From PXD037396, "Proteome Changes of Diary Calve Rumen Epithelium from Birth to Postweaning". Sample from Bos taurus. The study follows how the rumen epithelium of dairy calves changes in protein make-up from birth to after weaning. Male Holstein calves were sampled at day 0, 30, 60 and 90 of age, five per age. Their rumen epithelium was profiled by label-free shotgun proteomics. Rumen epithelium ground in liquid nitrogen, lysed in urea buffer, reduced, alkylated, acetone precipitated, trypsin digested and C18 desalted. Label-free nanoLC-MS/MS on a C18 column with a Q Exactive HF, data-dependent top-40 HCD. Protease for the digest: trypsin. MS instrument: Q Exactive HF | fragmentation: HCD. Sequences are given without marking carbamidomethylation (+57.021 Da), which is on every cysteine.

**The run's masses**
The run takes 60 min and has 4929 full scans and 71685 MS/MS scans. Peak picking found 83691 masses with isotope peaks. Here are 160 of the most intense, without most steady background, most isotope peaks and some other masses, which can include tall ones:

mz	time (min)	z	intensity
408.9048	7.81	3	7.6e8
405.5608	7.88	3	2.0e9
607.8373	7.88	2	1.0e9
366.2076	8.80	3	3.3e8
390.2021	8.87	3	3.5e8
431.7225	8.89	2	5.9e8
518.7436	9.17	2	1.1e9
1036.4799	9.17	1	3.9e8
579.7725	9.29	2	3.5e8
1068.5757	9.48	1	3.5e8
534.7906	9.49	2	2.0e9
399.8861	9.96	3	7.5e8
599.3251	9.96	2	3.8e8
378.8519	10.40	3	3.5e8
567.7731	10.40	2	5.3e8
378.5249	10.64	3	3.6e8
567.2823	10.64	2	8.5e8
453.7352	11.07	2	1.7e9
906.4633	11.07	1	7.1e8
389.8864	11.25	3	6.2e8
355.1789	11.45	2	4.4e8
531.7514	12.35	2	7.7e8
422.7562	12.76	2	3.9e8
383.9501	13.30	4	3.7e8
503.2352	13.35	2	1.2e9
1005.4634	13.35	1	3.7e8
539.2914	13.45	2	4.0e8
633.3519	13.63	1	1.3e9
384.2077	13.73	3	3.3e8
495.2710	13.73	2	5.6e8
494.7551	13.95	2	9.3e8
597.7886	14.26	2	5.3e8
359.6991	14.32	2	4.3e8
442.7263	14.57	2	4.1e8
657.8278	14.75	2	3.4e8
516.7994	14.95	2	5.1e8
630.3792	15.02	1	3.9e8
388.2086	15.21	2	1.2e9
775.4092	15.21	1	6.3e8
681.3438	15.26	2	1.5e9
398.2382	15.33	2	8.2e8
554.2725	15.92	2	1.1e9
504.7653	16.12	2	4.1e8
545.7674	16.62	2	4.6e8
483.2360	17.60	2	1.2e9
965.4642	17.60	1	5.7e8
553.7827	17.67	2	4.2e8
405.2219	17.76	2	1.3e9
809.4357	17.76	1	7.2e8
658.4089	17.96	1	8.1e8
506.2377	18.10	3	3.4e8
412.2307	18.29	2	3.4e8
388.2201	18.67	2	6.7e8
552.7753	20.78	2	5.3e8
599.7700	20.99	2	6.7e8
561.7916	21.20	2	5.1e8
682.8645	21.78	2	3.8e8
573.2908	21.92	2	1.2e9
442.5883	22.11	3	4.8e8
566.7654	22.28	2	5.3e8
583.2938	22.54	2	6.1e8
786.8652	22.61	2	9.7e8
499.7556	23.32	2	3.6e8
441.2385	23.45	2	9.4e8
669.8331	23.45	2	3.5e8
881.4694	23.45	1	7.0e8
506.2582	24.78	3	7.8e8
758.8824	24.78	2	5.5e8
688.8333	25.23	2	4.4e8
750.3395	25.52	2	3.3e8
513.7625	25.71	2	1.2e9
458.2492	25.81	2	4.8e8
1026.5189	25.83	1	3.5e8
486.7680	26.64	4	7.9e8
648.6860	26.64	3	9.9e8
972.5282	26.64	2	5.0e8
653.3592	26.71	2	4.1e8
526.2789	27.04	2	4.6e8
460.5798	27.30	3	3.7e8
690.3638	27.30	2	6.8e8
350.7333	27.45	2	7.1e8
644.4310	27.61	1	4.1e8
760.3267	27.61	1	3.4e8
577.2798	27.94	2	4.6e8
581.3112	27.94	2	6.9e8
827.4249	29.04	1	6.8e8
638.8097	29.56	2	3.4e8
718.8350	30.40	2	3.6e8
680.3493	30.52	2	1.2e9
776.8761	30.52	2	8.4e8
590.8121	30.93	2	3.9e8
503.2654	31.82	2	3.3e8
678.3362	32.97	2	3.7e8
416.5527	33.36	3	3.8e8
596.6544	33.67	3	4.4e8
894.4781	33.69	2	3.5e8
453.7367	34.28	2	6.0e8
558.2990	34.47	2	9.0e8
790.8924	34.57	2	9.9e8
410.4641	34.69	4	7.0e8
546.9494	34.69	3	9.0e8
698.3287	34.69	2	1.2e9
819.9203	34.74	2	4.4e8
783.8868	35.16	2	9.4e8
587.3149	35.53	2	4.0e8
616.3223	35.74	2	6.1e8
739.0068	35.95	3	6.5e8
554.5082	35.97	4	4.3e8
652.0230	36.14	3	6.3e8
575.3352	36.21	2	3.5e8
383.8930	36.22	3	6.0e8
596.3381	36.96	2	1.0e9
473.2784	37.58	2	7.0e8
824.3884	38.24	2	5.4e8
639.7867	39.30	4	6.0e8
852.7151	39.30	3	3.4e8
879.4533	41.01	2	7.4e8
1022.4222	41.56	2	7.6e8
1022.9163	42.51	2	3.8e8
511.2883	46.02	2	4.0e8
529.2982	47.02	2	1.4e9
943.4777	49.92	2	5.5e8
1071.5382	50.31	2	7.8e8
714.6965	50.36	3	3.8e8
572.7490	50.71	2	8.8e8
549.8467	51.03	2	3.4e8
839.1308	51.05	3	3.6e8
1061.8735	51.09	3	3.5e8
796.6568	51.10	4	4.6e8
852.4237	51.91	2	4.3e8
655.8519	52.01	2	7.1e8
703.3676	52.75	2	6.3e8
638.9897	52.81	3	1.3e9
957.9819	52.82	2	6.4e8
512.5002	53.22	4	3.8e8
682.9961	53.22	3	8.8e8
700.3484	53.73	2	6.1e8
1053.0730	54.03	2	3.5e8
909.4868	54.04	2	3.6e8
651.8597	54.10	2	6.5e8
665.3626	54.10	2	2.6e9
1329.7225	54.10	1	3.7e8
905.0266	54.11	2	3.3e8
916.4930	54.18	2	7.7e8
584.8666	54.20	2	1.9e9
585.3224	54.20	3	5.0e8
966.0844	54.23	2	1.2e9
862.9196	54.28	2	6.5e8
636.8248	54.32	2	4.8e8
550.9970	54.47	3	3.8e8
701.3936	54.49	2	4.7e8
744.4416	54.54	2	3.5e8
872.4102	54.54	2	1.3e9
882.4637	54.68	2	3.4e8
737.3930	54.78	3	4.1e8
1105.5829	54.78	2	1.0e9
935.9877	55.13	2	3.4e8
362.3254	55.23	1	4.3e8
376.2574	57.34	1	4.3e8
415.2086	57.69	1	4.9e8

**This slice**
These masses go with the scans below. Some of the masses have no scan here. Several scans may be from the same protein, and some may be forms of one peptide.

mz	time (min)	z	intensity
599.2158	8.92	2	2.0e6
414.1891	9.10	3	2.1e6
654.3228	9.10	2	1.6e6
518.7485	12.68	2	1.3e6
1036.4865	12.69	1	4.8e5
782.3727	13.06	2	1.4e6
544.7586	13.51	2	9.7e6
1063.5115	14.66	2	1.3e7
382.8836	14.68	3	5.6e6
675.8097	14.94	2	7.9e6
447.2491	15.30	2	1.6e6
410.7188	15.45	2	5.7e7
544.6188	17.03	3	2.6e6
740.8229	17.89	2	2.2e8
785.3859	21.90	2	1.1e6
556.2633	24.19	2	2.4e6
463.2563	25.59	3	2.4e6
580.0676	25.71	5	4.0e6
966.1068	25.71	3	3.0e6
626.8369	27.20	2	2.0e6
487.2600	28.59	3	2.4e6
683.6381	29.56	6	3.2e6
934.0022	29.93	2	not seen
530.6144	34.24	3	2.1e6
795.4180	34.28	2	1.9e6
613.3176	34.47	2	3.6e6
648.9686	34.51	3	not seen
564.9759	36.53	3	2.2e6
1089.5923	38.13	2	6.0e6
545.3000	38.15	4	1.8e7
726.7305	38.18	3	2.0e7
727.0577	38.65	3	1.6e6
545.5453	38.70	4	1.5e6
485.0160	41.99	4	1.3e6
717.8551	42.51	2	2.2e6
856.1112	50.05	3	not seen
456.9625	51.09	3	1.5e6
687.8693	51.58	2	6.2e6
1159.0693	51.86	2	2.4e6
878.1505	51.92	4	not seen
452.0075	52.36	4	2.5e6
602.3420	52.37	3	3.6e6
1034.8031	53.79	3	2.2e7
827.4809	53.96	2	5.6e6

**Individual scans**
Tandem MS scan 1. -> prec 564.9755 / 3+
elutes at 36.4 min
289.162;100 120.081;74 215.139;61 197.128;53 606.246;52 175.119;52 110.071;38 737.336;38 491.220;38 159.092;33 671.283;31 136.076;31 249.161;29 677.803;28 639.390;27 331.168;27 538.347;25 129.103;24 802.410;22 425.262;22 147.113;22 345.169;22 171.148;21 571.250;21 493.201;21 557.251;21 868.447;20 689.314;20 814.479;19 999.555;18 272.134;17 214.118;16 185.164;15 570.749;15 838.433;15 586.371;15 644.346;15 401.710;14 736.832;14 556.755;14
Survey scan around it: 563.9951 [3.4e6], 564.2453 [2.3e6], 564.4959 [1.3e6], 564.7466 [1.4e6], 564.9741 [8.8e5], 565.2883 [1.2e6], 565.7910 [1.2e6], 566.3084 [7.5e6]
Putative peptide: KPGVNVASDWTIHLR - 90%
Peak labels: 175.119: y1, 425.262: y3, 538.347: y4, 639.390: y5, 868.447: b9, 110.071: imm. H, 159.092: imm. W

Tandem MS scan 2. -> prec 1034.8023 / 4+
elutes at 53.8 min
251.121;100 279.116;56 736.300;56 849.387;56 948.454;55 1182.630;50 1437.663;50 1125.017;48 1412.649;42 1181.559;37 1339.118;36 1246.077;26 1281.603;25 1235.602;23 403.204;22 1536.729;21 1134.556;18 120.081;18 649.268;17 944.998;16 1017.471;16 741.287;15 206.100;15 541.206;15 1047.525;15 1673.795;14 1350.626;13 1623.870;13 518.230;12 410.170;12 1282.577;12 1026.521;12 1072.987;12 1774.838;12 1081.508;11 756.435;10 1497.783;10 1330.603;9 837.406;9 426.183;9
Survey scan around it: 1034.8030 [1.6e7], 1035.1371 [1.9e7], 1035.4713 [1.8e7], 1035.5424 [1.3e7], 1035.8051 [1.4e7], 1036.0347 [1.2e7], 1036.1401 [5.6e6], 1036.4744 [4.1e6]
Putative peptide: no confident match

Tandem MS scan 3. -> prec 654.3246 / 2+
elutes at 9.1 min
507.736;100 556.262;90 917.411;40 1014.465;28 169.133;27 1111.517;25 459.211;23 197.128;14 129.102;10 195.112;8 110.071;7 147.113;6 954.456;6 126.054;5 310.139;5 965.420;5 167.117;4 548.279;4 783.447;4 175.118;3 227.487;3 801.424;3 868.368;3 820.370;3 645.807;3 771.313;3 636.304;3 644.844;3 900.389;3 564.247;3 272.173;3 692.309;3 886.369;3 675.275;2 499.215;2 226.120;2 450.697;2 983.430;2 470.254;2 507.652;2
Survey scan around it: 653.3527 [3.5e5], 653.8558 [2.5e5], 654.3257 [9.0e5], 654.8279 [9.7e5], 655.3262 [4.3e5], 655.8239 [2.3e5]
Putative peptide: PVPPPQQCQEK - 99%
Peak labels: 147.113: y1, 564.247: y4, 692.309: y5, 917.411: y7, 459.211: y7^2, 1014.465: y8, 507.736: y8^2, 1111.517: y9, 556.262: y9^2, 197.128: b2, 129.102: y1-H2O, 675.275: y5-NH3, 900.389: y7-NH3, 450.697: y7-NH3^2, 169.133: a2, 645.807: precursor-NH3^2, 167.117: internal-PP-CO, 195.112: internal-PP, 226.120: internal-PQ, 548.279: internal-PPPQQ, 771.313: internal-PQQCQE

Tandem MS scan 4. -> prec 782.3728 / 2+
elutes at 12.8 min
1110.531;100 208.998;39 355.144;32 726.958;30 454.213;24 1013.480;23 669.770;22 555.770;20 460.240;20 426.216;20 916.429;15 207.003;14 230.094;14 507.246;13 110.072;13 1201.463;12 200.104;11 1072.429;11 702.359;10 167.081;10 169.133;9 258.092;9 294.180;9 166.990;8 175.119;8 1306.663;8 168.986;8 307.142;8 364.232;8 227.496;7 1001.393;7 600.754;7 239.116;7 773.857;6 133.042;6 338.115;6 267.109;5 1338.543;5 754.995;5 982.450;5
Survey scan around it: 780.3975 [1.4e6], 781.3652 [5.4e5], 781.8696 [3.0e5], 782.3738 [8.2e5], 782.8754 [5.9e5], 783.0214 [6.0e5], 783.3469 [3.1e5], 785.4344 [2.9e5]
Putative peptide: CPPVPPPQQCQQK - 99%
Peak labels: 916.429: y7, 1013.480: y8, 507.246: y8^2, 1110.531: y9, 555.770: y9^2, 1306.663: y11, 702.359: y12^2, 258.092: b2, 355.144: b3, 454.213: b4, 133.042: a1, 230.094: a2, 426.216: a4, 773.857: precursor-NH3^2, 294.180: internal-PPV

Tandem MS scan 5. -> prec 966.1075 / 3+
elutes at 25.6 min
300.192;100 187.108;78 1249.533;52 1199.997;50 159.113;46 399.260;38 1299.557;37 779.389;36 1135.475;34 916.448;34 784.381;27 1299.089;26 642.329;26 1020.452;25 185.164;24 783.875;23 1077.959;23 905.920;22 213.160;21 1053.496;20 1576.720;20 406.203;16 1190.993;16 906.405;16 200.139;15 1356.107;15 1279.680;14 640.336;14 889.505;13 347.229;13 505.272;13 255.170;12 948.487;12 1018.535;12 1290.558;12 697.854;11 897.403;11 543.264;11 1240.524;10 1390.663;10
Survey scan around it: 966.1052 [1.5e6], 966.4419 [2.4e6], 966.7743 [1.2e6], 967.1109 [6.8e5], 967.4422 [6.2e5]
Putative peptide: SVIVVEDDNDEDGDDLLHHHHVSGSR - 99%
Peak labels: 406.203: y4, 505.272: y5, 642.329: y6, 779.389: y7, 916.448: y8, 1053.496: y9, 1279.680: y11, 640.336: y11^2, 697.854: y12^2, 783.875: y14^2, 905.920: y16^2, 1020.452: y18^2, 1077.959: y19^2, 1135.475: y20^2, 1199.997: y21^2, 1249.533: y22^2, 187.108: b2, 300.192: b3, 399.260: b4, 897.403: y16-NH3^2, 1190.993: y21-H2O^2, 1240.524: y22-H2O^2, 1290.558: y23-NH3^2, 159.113: a2, 185.164: internal-VI-CO, 213.160: internal-VI, 784.381: y14^2 iso1

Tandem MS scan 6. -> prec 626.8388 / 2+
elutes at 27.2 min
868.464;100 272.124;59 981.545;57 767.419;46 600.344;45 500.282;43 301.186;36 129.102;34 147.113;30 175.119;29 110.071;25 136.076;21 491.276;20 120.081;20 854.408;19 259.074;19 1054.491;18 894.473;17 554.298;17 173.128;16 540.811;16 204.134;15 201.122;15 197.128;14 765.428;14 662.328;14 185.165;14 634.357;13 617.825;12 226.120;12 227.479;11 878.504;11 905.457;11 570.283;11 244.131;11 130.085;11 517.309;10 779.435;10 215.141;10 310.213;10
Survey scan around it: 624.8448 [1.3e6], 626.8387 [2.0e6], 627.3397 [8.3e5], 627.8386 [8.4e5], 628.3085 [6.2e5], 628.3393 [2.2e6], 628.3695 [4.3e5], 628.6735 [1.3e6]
Putative peptide: GDVLTGRPFYK - 99%
Peak labels: 147.113: y1, 554.298: y4, 767.419: y6, 868.464: y7, 981.545: y8, 491.276: y8^2, 540.811: y9^2, 272.124: b3, 129.102: y1-H2O, 130.085: y1-NH3, 244.131: a3, 617.825: precursor-H2O^2, 197.128: internal-LT-H2O, 215.141: internal-LT, 120.081: imm. F, 136.076: imm. Y

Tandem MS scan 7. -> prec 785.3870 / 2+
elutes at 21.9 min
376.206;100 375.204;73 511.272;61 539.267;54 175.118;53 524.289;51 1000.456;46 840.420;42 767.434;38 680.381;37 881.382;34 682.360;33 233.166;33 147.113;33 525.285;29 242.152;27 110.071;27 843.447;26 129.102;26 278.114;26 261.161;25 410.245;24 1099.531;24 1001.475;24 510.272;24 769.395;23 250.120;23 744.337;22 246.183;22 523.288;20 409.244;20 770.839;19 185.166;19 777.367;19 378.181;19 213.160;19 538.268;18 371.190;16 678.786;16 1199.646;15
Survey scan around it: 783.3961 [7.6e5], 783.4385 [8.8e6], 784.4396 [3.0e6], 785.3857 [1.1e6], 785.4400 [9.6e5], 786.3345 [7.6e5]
Putative peptide: VLEEVCASPQGPGAR - 99%
Peak labels: 175.118: y1, 682.360: y7, 769.395: y8, 840.420: y9, 1000.456: y10, 1099.531: y11, 213.160: b2, 185.166: a2

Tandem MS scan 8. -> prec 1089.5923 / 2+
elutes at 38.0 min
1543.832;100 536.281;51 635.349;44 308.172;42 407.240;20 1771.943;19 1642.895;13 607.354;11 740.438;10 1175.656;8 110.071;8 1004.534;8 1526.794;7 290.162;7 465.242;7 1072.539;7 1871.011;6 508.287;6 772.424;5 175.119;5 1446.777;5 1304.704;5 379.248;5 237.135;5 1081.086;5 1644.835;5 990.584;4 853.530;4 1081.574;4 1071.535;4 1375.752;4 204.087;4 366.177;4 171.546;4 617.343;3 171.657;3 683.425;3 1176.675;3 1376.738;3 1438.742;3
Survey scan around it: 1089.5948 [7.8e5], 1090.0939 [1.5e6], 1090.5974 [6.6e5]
Putative peptide: GIHVEVPAAEANHLGPLQVAR - 99%
Peak labels: 175.119: y1, 683.425: y6, 740.438: y7, 853.530: y8, 990.584: y9, 1175.656: y11, 1304.704: y12, 1375.752: y13, 1446.777: y14, 1543.832: y15, 772.424: y15^2, 1642.895: y16, 1771.943: y17, 1871.011: y18, 1004.534: y19^2, 308.172: b3, 407.240: b4, 536.281: b5, 635.349: b6, 1438.742: b14, 1526.794: y15-NH3, 290.162: b3-H2O, 617.343: b6-H2O, 379.248: a4, 508.287: a5, 607.354: a6, 1081.086: precursor-NH3^2, 237.135: internal-HV, 366.177: internal-HVE, 465.242: internal-HVEV, 110.071: imm. H

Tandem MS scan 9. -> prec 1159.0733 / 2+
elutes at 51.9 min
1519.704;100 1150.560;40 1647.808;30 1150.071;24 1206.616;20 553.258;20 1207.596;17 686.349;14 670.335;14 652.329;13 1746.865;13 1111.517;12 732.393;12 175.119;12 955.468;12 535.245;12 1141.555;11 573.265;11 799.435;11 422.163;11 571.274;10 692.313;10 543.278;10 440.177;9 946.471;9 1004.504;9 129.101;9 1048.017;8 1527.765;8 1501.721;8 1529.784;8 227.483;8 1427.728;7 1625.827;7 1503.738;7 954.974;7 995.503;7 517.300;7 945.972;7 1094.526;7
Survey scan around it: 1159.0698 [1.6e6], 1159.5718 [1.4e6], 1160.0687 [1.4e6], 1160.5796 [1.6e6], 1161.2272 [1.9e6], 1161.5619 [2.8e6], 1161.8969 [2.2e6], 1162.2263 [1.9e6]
Putative peptide: KLGVENCYFPMFVSQGALEK - 60%
Peak labels: 517.300: y5, 732.393: y7, 1206.616: y11, 1111.517: b9, 129.101: y1-H2O, 1150.071: precursor-H2O^2, 1150.560: precursor-NH3^2

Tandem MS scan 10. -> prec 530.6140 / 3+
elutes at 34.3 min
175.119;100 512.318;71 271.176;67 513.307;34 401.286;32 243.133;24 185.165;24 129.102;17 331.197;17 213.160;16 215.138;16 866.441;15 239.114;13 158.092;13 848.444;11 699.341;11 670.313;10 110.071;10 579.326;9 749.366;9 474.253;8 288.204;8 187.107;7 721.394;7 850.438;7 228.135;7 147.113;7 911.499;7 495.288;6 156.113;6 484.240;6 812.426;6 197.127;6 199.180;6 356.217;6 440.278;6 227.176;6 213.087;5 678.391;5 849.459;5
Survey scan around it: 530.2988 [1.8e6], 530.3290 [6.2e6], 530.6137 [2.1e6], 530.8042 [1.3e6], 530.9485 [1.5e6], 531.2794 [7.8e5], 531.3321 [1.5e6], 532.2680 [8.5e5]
Putative peptide: NPDVGLKPVWYSSK - 90%
Peak labels: 147.113: y1, 484.240: y4, 670.313: y5, 866.441: y7, 129.102: y1-H2O, 848.444: y7-H2O

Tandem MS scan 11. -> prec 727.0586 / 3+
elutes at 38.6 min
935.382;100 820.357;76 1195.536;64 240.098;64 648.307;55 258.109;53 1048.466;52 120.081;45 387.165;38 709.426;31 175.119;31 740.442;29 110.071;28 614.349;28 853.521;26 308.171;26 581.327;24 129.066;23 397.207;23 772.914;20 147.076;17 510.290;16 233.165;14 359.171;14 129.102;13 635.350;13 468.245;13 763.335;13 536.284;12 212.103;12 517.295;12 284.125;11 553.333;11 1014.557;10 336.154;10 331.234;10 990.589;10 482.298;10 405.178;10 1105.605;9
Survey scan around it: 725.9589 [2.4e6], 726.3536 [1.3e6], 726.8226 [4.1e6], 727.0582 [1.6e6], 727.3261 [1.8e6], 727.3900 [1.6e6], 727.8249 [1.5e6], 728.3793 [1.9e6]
Compared with scan 8, this peptide measures about 0.98 Da heavier. Recurring here: that scan's b3, b5, b6, y1, y7, y8 and y9. Moved by the same mass, divided by the ion's charge: that scan's y15^2 to 772.914.
Putative peptide: GIHVEVPAAEAN[Deamidated]HLGPLQVAR - 85%
Peak labels: 175.119: y1, 740.442: y7, 853.521: y8, 990.589: y9, 1105.605: y10, 772.914: y15^2, 308.171: b3, 536.284: b5, 635.350: b6, 110.071: imm. H

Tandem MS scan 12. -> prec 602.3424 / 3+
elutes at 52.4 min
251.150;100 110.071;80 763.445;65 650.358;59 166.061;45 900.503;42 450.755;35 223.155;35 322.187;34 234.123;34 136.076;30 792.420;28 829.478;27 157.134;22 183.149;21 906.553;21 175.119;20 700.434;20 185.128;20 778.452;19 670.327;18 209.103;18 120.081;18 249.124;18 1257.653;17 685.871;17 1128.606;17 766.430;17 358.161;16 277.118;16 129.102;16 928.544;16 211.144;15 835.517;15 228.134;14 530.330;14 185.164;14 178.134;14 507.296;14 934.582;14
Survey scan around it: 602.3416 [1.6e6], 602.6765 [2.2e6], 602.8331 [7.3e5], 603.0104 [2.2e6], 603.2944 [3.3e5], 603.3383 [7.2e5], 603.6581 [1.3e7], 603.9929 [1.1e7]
Putative peptide: LHAILEDIHINLFTR - 99%
Peak labels: 175.119: y1, 650.358: y5, 763.445: y6, 900.503: y7, 450.755: y7^2, 507.296: y8^2, 1128.606: y9, 1257.653: y10, 685.871: y11^2, 251.150: b2, 322.187: b3, 792.420: b7, 223.155: a2, 157.134: internal-AI-CO, 185.128: internal-AI, 209.103: internal-HA, 228.134: internal-IN, 249.124: internal-FT, 358.161: internal-LED, 110.071: imm. H, 120.081: imm. F
Likely also present: EFVEAVLELR [z=2] - 277.118: b2, 530.330: y4, 700.434: y6, 829.478: y7, 928.544: y8

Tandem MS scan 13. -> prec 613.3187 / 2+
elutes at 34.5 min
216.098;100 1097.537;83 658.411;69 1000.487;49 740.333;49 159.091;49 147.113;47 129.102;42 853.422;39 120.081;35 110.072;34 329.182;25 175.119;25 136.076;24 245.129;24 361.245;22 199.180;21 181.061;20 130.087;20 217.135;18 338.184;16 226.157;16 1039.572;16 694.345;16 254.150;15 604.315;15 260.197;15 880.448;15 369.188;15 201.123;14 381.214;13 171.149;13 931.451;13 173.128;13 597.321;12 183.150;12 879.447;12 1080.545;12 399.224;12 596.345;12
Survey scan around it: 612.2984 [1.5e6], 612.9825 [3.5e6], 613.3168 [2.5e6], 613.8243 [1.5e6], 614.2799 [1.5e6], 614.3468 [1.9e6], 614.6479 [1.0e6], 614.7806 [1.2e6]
Putative peptide: KPFIWEYSR - 99%
Peak labels: 175.119: y1, 740.333: y5, 853.422: y6, 1000.487: y7, 1097.537: y8, 226.157: b2, 245.129: y2-NH3, 604.315: precursor-H2O^2, 120.081: imm. F, 136.076: imm. Y, 159.091: imm. W

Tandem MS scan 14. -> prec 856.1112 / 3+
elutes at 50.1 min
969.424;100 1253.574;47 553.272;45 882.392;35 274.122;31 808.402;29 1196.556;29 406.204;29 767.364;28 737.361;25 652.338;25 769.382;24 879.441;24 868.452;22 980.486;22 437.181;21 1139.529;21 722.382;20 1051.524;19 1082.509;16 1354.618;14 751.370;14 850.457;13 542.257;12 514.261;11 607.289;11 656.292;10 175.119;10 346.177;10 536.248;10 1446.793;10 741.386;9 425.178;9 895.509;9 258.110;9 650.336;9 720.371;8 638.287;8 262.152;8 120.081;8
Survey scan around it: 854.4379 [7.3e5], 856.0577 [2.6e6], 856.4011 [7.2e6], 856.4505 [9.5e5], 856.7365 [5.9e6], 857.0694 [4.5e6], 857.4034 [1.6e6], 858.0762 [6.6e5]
Putative peptide: NPEELIWHTPEGISIKPLYSSR - 60%
Peak labels: 175.119: y1, 262.152: y2, 722.382: y6, 1446.793: y13

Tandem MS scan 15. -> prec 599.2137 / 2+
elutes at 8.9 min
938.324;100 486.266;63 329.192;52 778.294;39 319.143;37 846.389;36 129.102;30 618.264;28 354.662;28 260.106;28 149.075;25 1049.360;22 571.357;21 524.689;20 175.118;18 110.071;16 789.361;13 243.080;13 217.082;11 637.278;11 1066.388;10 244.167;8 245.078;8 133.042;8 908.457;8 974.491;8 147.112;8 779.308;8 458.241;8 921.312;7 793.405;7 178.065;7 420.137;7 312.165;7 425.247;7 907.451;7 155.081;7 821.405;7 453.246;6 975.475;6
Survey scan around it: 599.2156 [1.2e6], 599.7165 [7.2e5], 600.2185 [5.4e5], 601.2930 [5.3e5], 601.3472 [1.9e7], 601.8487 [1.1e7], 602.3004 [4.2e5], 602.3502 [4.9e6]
Putative peptide: MQCCCEPGR - 99%
Peak labels: 175.118: y1, 329.192: y3, 618.264: y5, 778.294: y6, 938.324: y7, 1066.388: y8, 260.106: b2, 420.137: b3, 312.165: y3-NH3, 1049.360: y8-NH3, 524.689: y8-H2O^2, 243.080: b2-NH3, 155.081: internal-PG, 133.042: imm. C(cam)

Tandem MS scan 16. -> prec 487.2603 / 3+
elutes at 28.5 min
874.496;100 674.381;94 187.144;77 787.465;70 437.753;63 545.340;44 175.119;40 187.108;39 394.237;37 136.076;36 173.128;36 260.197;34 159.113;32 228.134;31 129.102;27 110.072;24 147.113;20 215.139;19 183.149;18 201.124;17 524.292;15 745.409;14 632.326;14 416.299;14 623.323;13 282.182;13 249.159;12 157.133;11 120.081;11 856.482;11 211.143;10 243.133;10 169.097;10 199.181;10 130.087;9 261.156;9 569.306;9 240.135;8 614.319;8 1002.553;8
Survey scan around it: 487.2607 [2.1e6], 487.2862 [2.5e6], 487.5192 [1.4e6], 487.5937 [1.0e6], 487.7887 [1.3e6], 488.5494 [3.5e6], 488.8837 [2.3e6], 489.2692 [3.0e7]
Putative peptide: TLNEKEIEENLK - 99%
Peak labels: 147.113: y1, 260.197: y2, 632.326: y5, 745.409: y6, 1002.553: y8, 623.323: y10^2, 215.139: b2, 129.102: y1-H2O, 130.087: y1-NH3, 614.319: y5-H2O, 187.144: a2

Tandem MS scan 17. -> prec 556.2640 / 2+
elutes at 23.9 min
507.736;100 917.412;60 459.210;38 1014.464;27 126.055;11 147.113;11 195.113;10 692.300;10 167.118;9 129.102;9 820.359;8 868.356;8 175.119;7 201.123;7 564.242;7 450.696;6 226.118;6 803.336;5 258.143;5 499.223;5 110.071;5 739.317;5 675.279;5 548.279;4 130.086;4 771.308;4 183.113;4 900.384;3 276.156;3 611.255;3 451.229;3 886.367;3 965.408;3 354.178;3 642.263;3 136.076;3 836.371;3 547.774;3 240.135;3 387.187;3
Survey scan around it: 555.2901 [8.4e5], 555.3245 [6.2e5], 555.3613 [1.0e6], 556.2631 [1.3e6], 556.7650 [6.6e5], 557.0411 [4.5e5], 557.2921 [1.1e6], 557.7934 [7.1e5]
Relative to scan 3, the neutral mass is about 196.12 Da lighter. Recurring here: that scan's y1, y4, y5, y7, y7^2, y8 and y8^2.
Putative peptide: PPPQQCQEK - 99%
Peak labels: 147.113: y1, 276.156: y2, 564.242: y4, 692.300: y5, 820.359: y6, 917.412: y7, 459.210: y7^2, 1014.464: y8, 507.736: y8^2, 195.113: b2, 548.279: b5, 836.371: b7, 965.408: b8, 129.102: y1-H2O, 130.086: y1-NH3, 258.143: y2-H2O, 387.187: y3-NH3, 675.279: y5-NH3, 803.336: y6-NH3, 900.384: y7-NH3, 450.696: y7-NH3^2, 499.223: y8-NH3^2, 167.118: a2, 226.118: internal-PQ, 354.178: internal-PQQ, 451.229: internal-PPQQ, 611.255: internal-PPQQC, 642.263: internal-PQQCQ, 739.317: internal-PPQQCQ, 771.308: internal-PQQCQE

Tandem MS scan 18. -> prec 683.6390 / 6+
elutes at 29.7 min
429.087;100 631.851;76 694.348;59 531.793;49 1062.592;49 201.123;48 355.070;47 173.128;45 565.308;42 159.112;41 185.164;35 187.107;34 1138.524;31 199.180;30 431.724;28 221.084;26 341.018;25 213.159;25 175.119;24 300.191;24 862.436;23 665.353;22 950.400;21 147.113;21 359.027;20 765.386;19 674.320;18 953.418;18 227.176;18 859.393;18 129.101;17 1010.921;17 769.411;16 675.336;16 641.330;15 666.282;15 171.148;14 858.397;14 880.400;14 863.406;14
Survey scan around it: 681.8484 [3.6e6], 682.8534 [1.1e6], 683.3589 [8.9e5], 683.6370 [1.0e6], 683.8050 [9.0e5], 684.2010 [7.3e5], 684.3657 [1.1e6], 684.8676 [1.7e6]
Putative peptide: SVIVVEDDNDEDGDDLLHHHHGSHAGSSSGDPAEYNLR via the M+1 peak - 55%
Peak labels: 175.119: y1, 565.308: y4, 694.348: y5, 765.386: y6, 862.436: y7, 431.724: y7^2, 187.107: b2, 300.191: b3, 159.112: a2

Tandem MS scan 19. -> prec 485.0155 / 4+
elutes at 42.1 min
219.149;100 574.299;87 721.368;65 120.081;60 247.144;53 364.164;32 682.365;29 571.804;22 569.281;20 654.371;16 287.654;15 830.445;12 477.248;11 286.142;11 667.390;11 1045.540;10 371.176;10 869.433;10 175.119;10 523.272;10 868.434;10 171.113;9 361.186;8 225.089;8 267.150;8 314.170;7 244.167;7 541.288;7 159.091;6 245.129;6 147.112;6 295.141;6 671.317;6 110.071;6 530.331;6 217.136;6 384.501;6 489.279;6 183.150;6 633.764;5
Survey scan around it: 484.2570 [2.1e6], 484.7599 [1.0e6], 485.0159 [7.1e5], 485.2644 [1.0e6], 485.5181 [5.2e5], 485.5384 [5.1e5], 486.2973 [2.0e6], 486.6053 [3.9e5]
Putative peptide: REPWLLPSQYHEIIR - 99%
Peak labels: 175.119: y1, 530.331: y4, 667.390: y5, 830.445: y6, 1045.540: y8, 523.272: y8^2, 571.804: y9^2, 569.281: b4, 682.365: b5, 541.288: a4, 654.371: a5, 110.071: imm. H, 159.091: imm. W
Likely also present: VFFPLCGK [z=2] - 147.112: y1, 247.144: b2, 364.164: y3, 477.248: y4, 574.299: y5, 721.368: y6, 868.434: y7

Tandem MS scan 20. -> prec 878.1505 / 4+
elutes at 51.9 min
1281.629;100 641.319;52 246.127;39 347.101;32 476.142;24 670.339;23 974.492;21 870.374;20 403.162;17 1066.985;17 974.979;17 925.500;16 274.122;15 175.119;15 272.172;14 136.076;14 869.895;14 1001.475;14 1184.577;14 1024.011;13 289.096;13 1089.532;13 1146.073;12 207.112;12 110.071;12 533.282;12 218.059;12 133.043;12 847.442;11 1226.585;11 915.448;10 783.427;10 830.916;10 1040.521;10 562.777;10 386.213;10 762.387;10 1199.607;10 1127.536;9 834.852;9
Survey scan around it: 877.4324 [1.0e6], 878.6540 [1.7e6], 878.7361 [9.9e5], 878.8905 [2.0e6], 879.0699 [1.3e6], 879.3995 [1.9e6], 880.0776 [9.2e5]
Putative peptide: YSCQFIEMCLMVTADHGPAVSGAHNTIICAR - 90%
Peak labels: 175.119: y1, 847.442: y7, 1199.607: y11, 762.387: y15^2, 830.916: y16^2, 974.492: y19^2, 1024.011: y20^2, 1089.532: y21^2, 1146.073: y22^2, 1281.629: y12-NH3, 641.319: y12-NH3^2, 915.448: y18-NH3^2, 246.127: internal-CL-CO, 274.122: internal-CL, 289.096: internal-CQ, 110.071: imm. H, 133.043: imm. C(cam), 136.076: imm. Y

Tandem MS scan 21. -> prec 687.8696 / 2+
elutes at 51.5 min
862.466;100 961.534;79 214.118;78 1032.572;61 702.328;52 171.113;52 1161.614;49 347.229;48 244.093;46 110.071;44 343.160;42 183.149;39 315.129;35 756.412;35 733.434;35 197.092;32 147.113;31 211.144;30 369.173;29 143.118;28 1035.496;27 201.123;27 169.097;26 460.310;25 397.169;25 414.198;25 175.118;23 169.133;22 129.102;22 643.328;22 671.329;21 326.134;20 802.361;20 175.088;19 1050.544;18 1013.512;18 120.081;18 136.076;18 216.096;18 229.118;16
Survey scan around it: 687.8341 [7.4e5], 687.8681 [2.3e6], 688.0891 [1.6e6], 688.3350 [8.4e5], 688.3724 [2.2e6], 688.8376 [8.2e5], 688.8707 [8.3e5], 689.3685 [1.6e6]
Putative peptide: VNEAVECLLSLK - 99%
Peak labels: 147.113: y1, 347.229: y3, 460.310: y4, 733.434: y6, 862.466: y7, 961.534: y8, 1032.572: y9, 1161.614: y10, 214.118: b2, 343.160: b3, 414.198: b4, 129.102: y1-H2O, 197.092: b2-NH3, 326.134: b3-NH3, 397.169: b4-NH3, 143.118: internal-AV-CO, 171.113: internal-AV, 201.123: internal-LS, 216.096: internal-NE-CO, 229.118: internal-VE, 244.093: internal-NE, 315.129: internal-NEA

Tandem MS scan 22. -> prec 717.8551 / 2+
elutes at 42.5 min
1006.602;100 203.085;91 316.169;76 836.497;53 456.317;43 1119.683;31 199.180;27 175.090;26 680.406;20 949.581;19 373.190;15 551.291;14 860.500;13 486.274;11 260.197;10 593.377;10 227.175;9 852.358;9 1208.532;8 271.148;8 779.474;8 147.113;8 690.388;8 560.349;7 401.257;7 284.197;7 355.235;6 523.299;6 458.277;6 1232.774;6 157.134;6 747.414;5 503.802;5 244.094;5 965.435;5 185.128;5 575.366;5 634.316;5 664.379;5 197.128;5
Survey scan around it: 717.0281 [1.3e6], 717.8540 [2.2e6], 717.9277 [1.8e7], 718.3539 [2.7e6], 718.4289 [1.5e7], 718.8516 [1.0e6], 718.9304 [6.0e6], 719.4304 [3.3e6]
Putative peptide: LINEIEEMGGMAK - 90%
Peak labels: 147.113: y1, 852.358: y8, 965.435: y9, 1208.532: y11, 227.175: b2, 199.180: a2

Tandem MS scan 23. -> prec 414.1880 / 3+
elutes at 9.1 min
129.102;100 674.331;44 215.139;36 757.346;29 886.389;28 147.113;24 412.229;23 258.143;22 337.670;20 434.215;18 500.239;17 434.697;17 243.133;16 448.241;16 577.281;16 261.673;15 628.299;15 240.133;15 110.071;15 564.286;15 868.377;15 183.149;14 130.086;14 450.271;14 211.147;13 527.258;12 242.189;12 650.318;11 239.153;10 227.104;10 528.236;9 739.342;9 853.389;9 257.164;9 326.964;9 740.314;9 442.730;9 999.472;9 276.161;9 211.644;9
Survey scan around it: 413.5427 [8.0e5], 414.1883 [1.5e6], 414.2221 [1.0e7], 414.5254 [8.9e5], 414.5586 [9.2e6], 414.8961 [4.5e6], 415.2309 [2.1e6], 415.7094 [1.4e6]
Putative peptide: ELQEMSTEGSK via the M+2 peak - 35%
Peak labels: 147.113: y1, 739.342: y7, 868.377: y8, 434.697: y8^2, 243.133: b2, 500.239: b4, 129.102: y1-H2O, 130.086: y1-NH3, 215.139: a2

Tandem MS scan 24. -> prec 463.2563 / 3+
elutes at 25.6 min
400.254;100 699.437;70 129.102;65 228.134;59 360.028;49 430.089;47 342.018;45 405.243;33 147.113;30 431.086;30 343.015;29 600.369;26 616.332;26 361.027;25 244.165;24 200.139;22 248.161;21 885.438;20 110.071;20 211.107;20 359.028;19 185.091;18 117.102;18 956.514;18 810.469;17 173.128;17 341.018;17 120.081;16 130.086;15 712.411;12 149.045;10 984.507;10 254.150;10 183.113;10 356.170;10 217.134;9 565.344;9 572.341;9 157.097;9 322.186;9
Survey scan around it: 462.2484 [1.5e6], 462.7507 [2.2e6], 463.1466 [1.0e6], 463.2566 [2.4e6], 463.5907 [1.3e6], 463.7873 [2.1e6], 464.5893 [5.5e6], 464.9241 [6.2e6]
Putative peptide: GVCVRPFPGAVTK - 90%
Peak labels: 147.113: y1, 248.161: y2, 572.341: y6, 616.332: y11^2, 157.097: b2, 130.086: y1-NH3, 400.254: y4-H2O, 129.102: a2, 228.134: internal-GAV, 120.081: imm. F

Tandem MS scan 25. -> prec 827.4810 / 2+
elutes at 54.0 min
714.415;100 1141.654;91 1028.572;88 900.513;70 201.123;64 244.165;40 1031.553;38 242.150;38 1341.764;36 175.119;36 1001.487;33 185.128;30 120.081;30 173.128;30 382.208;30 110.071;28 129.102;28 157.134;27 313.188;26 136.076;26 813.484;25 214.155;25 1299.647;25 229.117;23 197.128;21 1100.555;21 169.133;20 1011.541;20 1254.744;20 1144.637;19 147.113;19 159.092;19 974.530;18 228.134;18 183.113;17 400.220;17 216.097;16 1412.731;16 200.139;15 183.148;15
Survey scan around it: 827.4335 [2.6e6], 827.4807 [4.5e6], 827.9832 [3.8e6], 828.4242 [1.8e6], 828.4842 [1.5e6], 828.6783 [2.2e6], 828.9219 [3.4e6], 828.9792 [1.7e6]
Putative peptide: ALQSLLQSVPLSELR - 99%
Peak labels: 175.119: y1, 714.415: y6, 813.484: y7, 900.513: y8, 1028.572: y9, 1141.654: y10, 1254.744: y11, 1341.764: y12, 185.128: b2, 313.188: b3, 400.220: b4, 1011.541: y9-NH3, 382.208: b4-H2O, 157.134: a2, 169.133: internal-VP-CO, 173.128: internal-SL-CO, 183.113: internal-SL-H2O, 197.128: internal-VP, 201.123: internal-SL, 214.155: internal-LQ-CO, 216.097: internal-QS, 242.150: internal-LQ

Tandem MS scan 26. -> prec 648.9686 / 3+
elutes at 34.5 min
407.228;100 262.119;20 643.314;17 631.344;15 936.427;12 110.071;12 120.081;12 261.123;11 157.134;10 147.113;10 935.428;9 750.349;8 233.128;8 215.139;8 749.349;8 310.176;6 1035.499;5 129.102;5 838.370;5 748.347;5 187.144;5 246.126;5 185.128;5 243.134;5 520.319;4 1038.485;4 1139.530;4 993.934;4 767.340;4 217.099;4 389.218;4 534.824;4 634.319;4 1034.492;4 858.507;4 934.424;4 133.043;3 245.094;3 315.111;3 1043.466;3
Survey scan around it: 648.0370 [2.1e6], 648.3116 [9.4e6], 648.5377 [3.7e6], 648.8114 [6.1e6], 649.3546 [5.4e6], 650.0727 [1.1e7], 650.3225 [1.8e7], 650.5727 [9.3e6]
Putative peptide: ATCIEMVTSLACTHHGR via the M+1 peak - 85%
Peak labels: 767.340: y6, 838.370: y7, 1038.485: y9, 1139.530: y10, 934.424: y8-NH3, 315.111: b3-H2O, 110.071: imm. H, 133.043: imm. C(cam), 935.428: y8-NH3 iso1

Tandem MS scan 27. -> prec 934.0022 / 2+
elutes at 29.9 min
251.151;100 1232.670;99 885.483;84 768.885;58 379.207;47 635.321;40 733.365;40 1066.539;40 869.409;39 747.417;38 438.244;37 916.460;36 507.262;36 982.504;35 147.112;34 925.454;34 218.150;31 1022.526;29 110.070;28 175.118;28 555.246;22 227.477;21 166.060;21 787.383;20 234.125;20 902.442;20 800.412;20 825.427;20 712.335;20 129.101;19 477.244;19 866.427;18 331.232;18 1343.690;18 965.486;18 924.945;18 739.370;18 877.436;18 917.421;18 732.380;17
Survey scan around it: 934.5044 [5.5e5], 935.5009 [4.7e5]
Putative peptide: LHQQQPLHPEWAALAK - 99%
Peak labels: 147.112: y1, 218.150: y2, 331.232: y3, 885.483: y8, 1022.526: y9, 1232.670: y11, 251.151: b2, 379.207: b3, 507.262: b4, 635.321: b5, 732.380: b6, 982.504: b8, 733.365: b12^2, 768.885: b13^2, 825.427: b14^2, 129.101: y1-H2O, 1343.690: y12-NH3, 800.412: y14-NH3^2, 965.486: b8-NH3, 477.244: internal-LHPE, 110.070: imm. H

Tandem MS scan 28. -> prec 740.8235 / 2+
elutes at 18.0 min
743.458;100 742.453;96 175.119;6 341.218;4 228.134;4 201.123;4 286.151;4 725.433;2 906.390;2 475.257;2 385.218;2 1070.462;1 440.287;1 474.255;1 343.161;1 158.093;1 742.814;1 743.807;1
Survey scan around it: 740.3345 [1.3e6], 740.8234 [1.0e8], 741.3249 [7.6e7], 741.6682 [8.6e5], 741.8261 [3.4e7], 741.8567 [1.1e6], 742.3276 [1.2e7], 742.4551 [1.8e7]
Putative peptide: none found

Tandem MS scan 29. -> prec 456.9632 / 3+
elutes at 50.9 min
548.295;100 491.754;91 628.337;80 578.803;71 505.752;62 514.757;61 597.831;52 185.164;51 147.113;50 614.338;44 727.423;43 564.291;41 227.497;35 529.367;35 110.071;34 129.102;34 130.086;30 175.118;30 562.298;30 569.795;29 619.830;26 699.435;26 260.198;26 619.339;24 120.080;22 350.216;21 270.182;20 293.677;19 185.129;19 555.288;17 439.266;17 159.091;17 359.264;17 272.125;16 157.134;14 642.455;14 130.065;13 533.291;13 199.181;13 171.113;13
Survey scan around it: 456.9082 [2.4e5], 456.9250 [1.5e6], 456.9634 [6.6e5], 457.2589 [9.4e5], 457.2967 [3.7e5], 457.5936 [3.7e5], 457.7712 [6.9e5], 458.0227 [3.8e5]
Putative peptide: VNRPFLIAVVLK - 99%
Peak labels: 147.113: y1, 260.198: y2, 359.264: y3, 529.367: y5, 642.455: y6, 614.338: b5, 727.423: b6, 129.102: y1-H2O, 130.086: y1-NH3, 270.182: internal-AVV, 120.080: imm. F

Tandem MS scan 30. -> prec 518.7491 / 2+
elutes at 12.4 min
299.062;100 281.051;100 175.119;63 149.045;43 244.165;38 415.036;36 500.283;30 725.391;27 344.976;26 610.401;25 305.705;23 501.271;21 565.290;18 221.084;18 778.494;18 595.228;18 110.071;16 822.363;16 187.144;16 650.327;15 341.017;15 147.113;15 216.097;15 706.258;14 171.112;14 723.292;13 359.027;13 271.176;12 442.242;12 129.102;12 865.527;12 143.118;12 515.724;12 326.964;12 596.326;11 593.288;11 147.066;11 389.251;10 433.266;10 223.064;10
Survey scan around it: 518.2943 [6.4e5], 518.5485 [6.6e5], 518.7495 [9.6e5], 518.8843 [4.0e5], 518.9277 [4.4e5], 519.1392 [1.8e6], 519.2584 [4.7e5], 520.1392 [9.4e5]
Putative peptide: LTVQACCGK - 90%
Peak labels: 147.113: y1, 595.228: y5, 723.292: y6, 822.363: y7, 129.102: y1-H2O, 706.258: y6-NH3, 187.144: a2

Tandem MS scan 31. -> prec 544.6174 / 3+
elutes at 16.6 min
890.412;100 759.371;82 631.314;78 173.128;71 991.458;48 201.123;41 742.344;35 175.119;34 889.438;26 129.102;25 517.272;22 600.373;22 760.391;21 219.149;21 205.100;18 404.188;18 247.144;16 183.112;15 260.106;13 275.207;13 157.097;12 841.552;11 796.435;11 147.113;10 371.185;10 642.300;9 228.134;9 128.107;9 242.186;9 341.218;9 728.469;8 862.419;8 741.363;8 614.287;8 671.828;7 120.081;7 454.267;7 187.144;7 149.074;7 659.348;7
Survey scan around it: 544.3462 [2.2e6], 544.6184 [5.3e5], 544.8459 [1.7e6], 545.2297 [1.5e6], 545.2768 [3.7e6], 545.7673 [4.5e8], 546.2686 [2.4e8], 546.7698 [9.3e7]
Putative peptide: KQPCQPPPVVCPPK - 45%; or VGALAAQNYLQSPSGR - 20%
Peak labels, taking the likeliest candidate: 147.113: y1, 341.218: y3, 796.435: y7, 642.300: b5, 129.102: y1-H2O, 631.314: y11-NH3^2, 120.081: b2-H2O^2

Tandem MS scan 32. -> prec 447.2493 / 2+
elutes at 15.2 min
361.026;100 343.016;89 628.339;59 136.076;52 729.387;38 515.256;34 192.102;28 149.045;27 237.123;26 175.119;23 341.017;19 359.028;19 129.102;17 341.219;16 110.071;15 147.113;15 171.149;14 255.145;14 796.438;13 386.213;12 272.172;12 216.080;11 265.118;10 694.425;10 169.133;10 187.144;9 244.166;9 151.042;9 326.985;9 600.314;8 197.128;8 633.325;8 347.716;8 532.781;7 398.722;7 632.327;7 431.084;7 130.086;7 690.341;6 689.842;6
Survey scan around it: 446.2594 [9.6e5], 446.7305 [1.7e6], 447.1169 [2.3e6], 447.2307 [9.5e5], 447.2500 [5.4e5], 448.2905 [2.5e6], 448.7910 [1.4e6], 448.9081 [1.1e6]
Putative peptide: PPVVCPPK - 85%
Peak labels: 147.113: y1, 244.166: y2, 341.219: y3, 600.314: y5, 796.438: y7, 398.722: y7^2, 129.102: y1-H2O, 130.086: y1-NH3, 632.327: b6-H2O

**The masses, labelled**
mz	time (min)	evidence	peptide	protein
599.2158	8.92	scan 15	MQCCCEPGR	FBN2
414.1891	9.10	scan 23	ELQEMSTEGSK via the M+2 peak (only a guess)	CLU, if the peptide is right
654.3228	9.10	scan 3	PVPPPQQCQEK	Uncharacterized protein (A0ABI0NXH1)
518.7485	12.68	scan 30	LTVQACCGK	TMPRSS11A
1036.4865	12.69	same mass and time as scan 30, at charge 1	LTVQACCGK	TMPRSS11A
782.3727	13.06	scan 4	CPPVPPPQQCQQK	a variant or close relative of Uncharacterized protein (A0ABI0NXH1)
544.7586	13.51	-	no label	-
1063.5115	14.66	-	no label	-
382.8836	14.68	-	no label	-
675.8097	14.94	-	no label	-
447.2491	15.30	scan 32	PPVVCPPK	Uncharacterized protein (A0ABI0NXH1)
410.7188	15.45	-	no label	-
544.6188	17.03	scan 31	KQPCQPPPVVCPPK (only a guess)	Uncharacterized protein (A0ABI0NXH1), if the peptide is right
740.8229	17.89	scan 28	no label	-
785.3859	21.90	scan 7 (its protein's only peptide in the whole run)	VLEEVCASPQGPGAR	RRP12 (rests on one peptide)
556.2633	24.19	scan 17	PPPQQCQEK	Uncharacterized protein (A0ABI0NXH1)
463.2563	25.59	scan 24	GVCVRPFPGAVTK	FBN2
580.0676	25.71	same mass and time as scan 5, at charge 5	SVIVVEDDNDEDGDDLLHHHHVSGSR	a variant or close relative of LMNA
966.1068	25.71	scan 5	SVIVVEDDNDEDGDDLLHHHHVSGSR	a variant or close relative of LMNA
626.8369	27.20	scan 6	GDVLTGRPFYK	FBN2
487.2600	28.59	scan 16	TLNEKEIEENLK	NAT1
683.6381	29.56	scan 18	SVIVVEDDNDEDGDDLLHHHHGSHAGSSSGDPAEYNLR via the M+1 peak (uncertain)	LMNA, if the peptide is right
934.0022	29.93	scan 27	LHQQQPLHPEWAALAK	MMUT
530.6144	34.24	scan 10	NPDVGLKPVWYSSK	EPRS1
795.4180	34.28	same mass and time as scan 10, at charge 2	NPDVGLKPVWYSSK	EPRS1
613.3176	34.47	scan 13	KPFIWEYSR	EPRS1
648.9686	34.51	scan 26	ATCIEMVTSLACTHHGR via the M+1 peak	PSMD5
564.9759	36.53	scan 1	KPGVNVASDWTIHLR	GANAB
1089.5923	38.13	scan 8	GIHVEVPAAEANHLGPLQVAR	ETFB
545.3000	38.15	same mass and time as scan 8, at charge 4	GIHVEVPAAEANHLGPLQVAR	ETFB
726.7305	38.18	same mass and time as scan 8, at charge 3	GIHVEVPAAEANHLGPLQVAR	ETFB
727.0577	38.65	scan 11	GIHVEVPAAEAN[Deamidated]HLGPLQVAR	ETFB
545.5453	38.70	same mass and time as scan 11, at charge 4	GIHVEVPAAEAN[Deamidated]HLGPLQVAR	ETFB
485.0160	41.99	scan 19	REPWLLPSQYHEIIR	GANAB
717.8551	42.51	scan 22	LINEIEEMGGMAK	MMUT
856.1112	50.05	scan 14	NPEELIWHTPEGISIKPLYSSR (uncertain)	a variant or close relative of MMUT, if the peptide is right
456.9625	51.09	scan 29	VNRPFLIAVVLK	SERPINA3-4 (or a close relative)
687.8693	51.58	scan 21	VNEAVECLLSLK	EPRS1
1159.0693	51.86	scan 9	KLGVENCYFPMFVSQGALEK (uncertain)	EPRS1, if the peptide is right
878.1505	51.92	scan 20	YSCQFIEMCLMVTADHGPAVSGAHNTIICAR	ACLY
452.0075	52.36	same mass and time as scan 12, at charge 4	LHAILEDIHINLFTR	EPRS1
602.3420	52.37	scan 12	LHAILEDIHINLFTR	EPRS1
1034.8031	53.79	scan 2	no label	-
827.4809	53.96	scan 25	ALQSLLQSVPLSELR	PSMD5

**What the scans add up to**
- Scans 1 and 19: 2 peptides of Neutral alpha-glucosidase AB (GANAB, F1N6Y1). These scans cover residues 706-720 and 952-966 of its 966 residues.
- Scans 3, 4, 17 and 32: 4 peptides of Uncharacterized protein (LOC100848804, A0ABI0NXH1) or of its close relatives. Scan 31 may belong here too.
- Scans 6, 15 and 24: 3 peptides of Fibrillin-2 (FBN2, F1MTZ4). These scans cover residues 386-394, 713-725 and 1062-1072 of its 2912 residues.
- Scans 10, 12, 13 and 21: 4 peptides of Bifunctional glutamate/proline--tRNA ligase (EPRS1, A0AAA9TMZ2). These scans cover residues 417-425, 543-556, 856-867 and 1407-1421 of its 1518 residues. Scan 9 may belong here too.
- Scans 22 and 27: 2 peptides of Methylmalonyl-CoA mutase, mitochondrial (MMUT, Q9GK13). These scans cover residues 33-48 and 445-457 of its 750 residues. Scan 14 may belong here too.
- Scans 25 and 26: 2 peptides of 26S proteasome non-ATPase regulatory subunit 5 (PSMD5, Q0P5A6). These scans cover residues 24-38 and 225-241 of its 503 residues.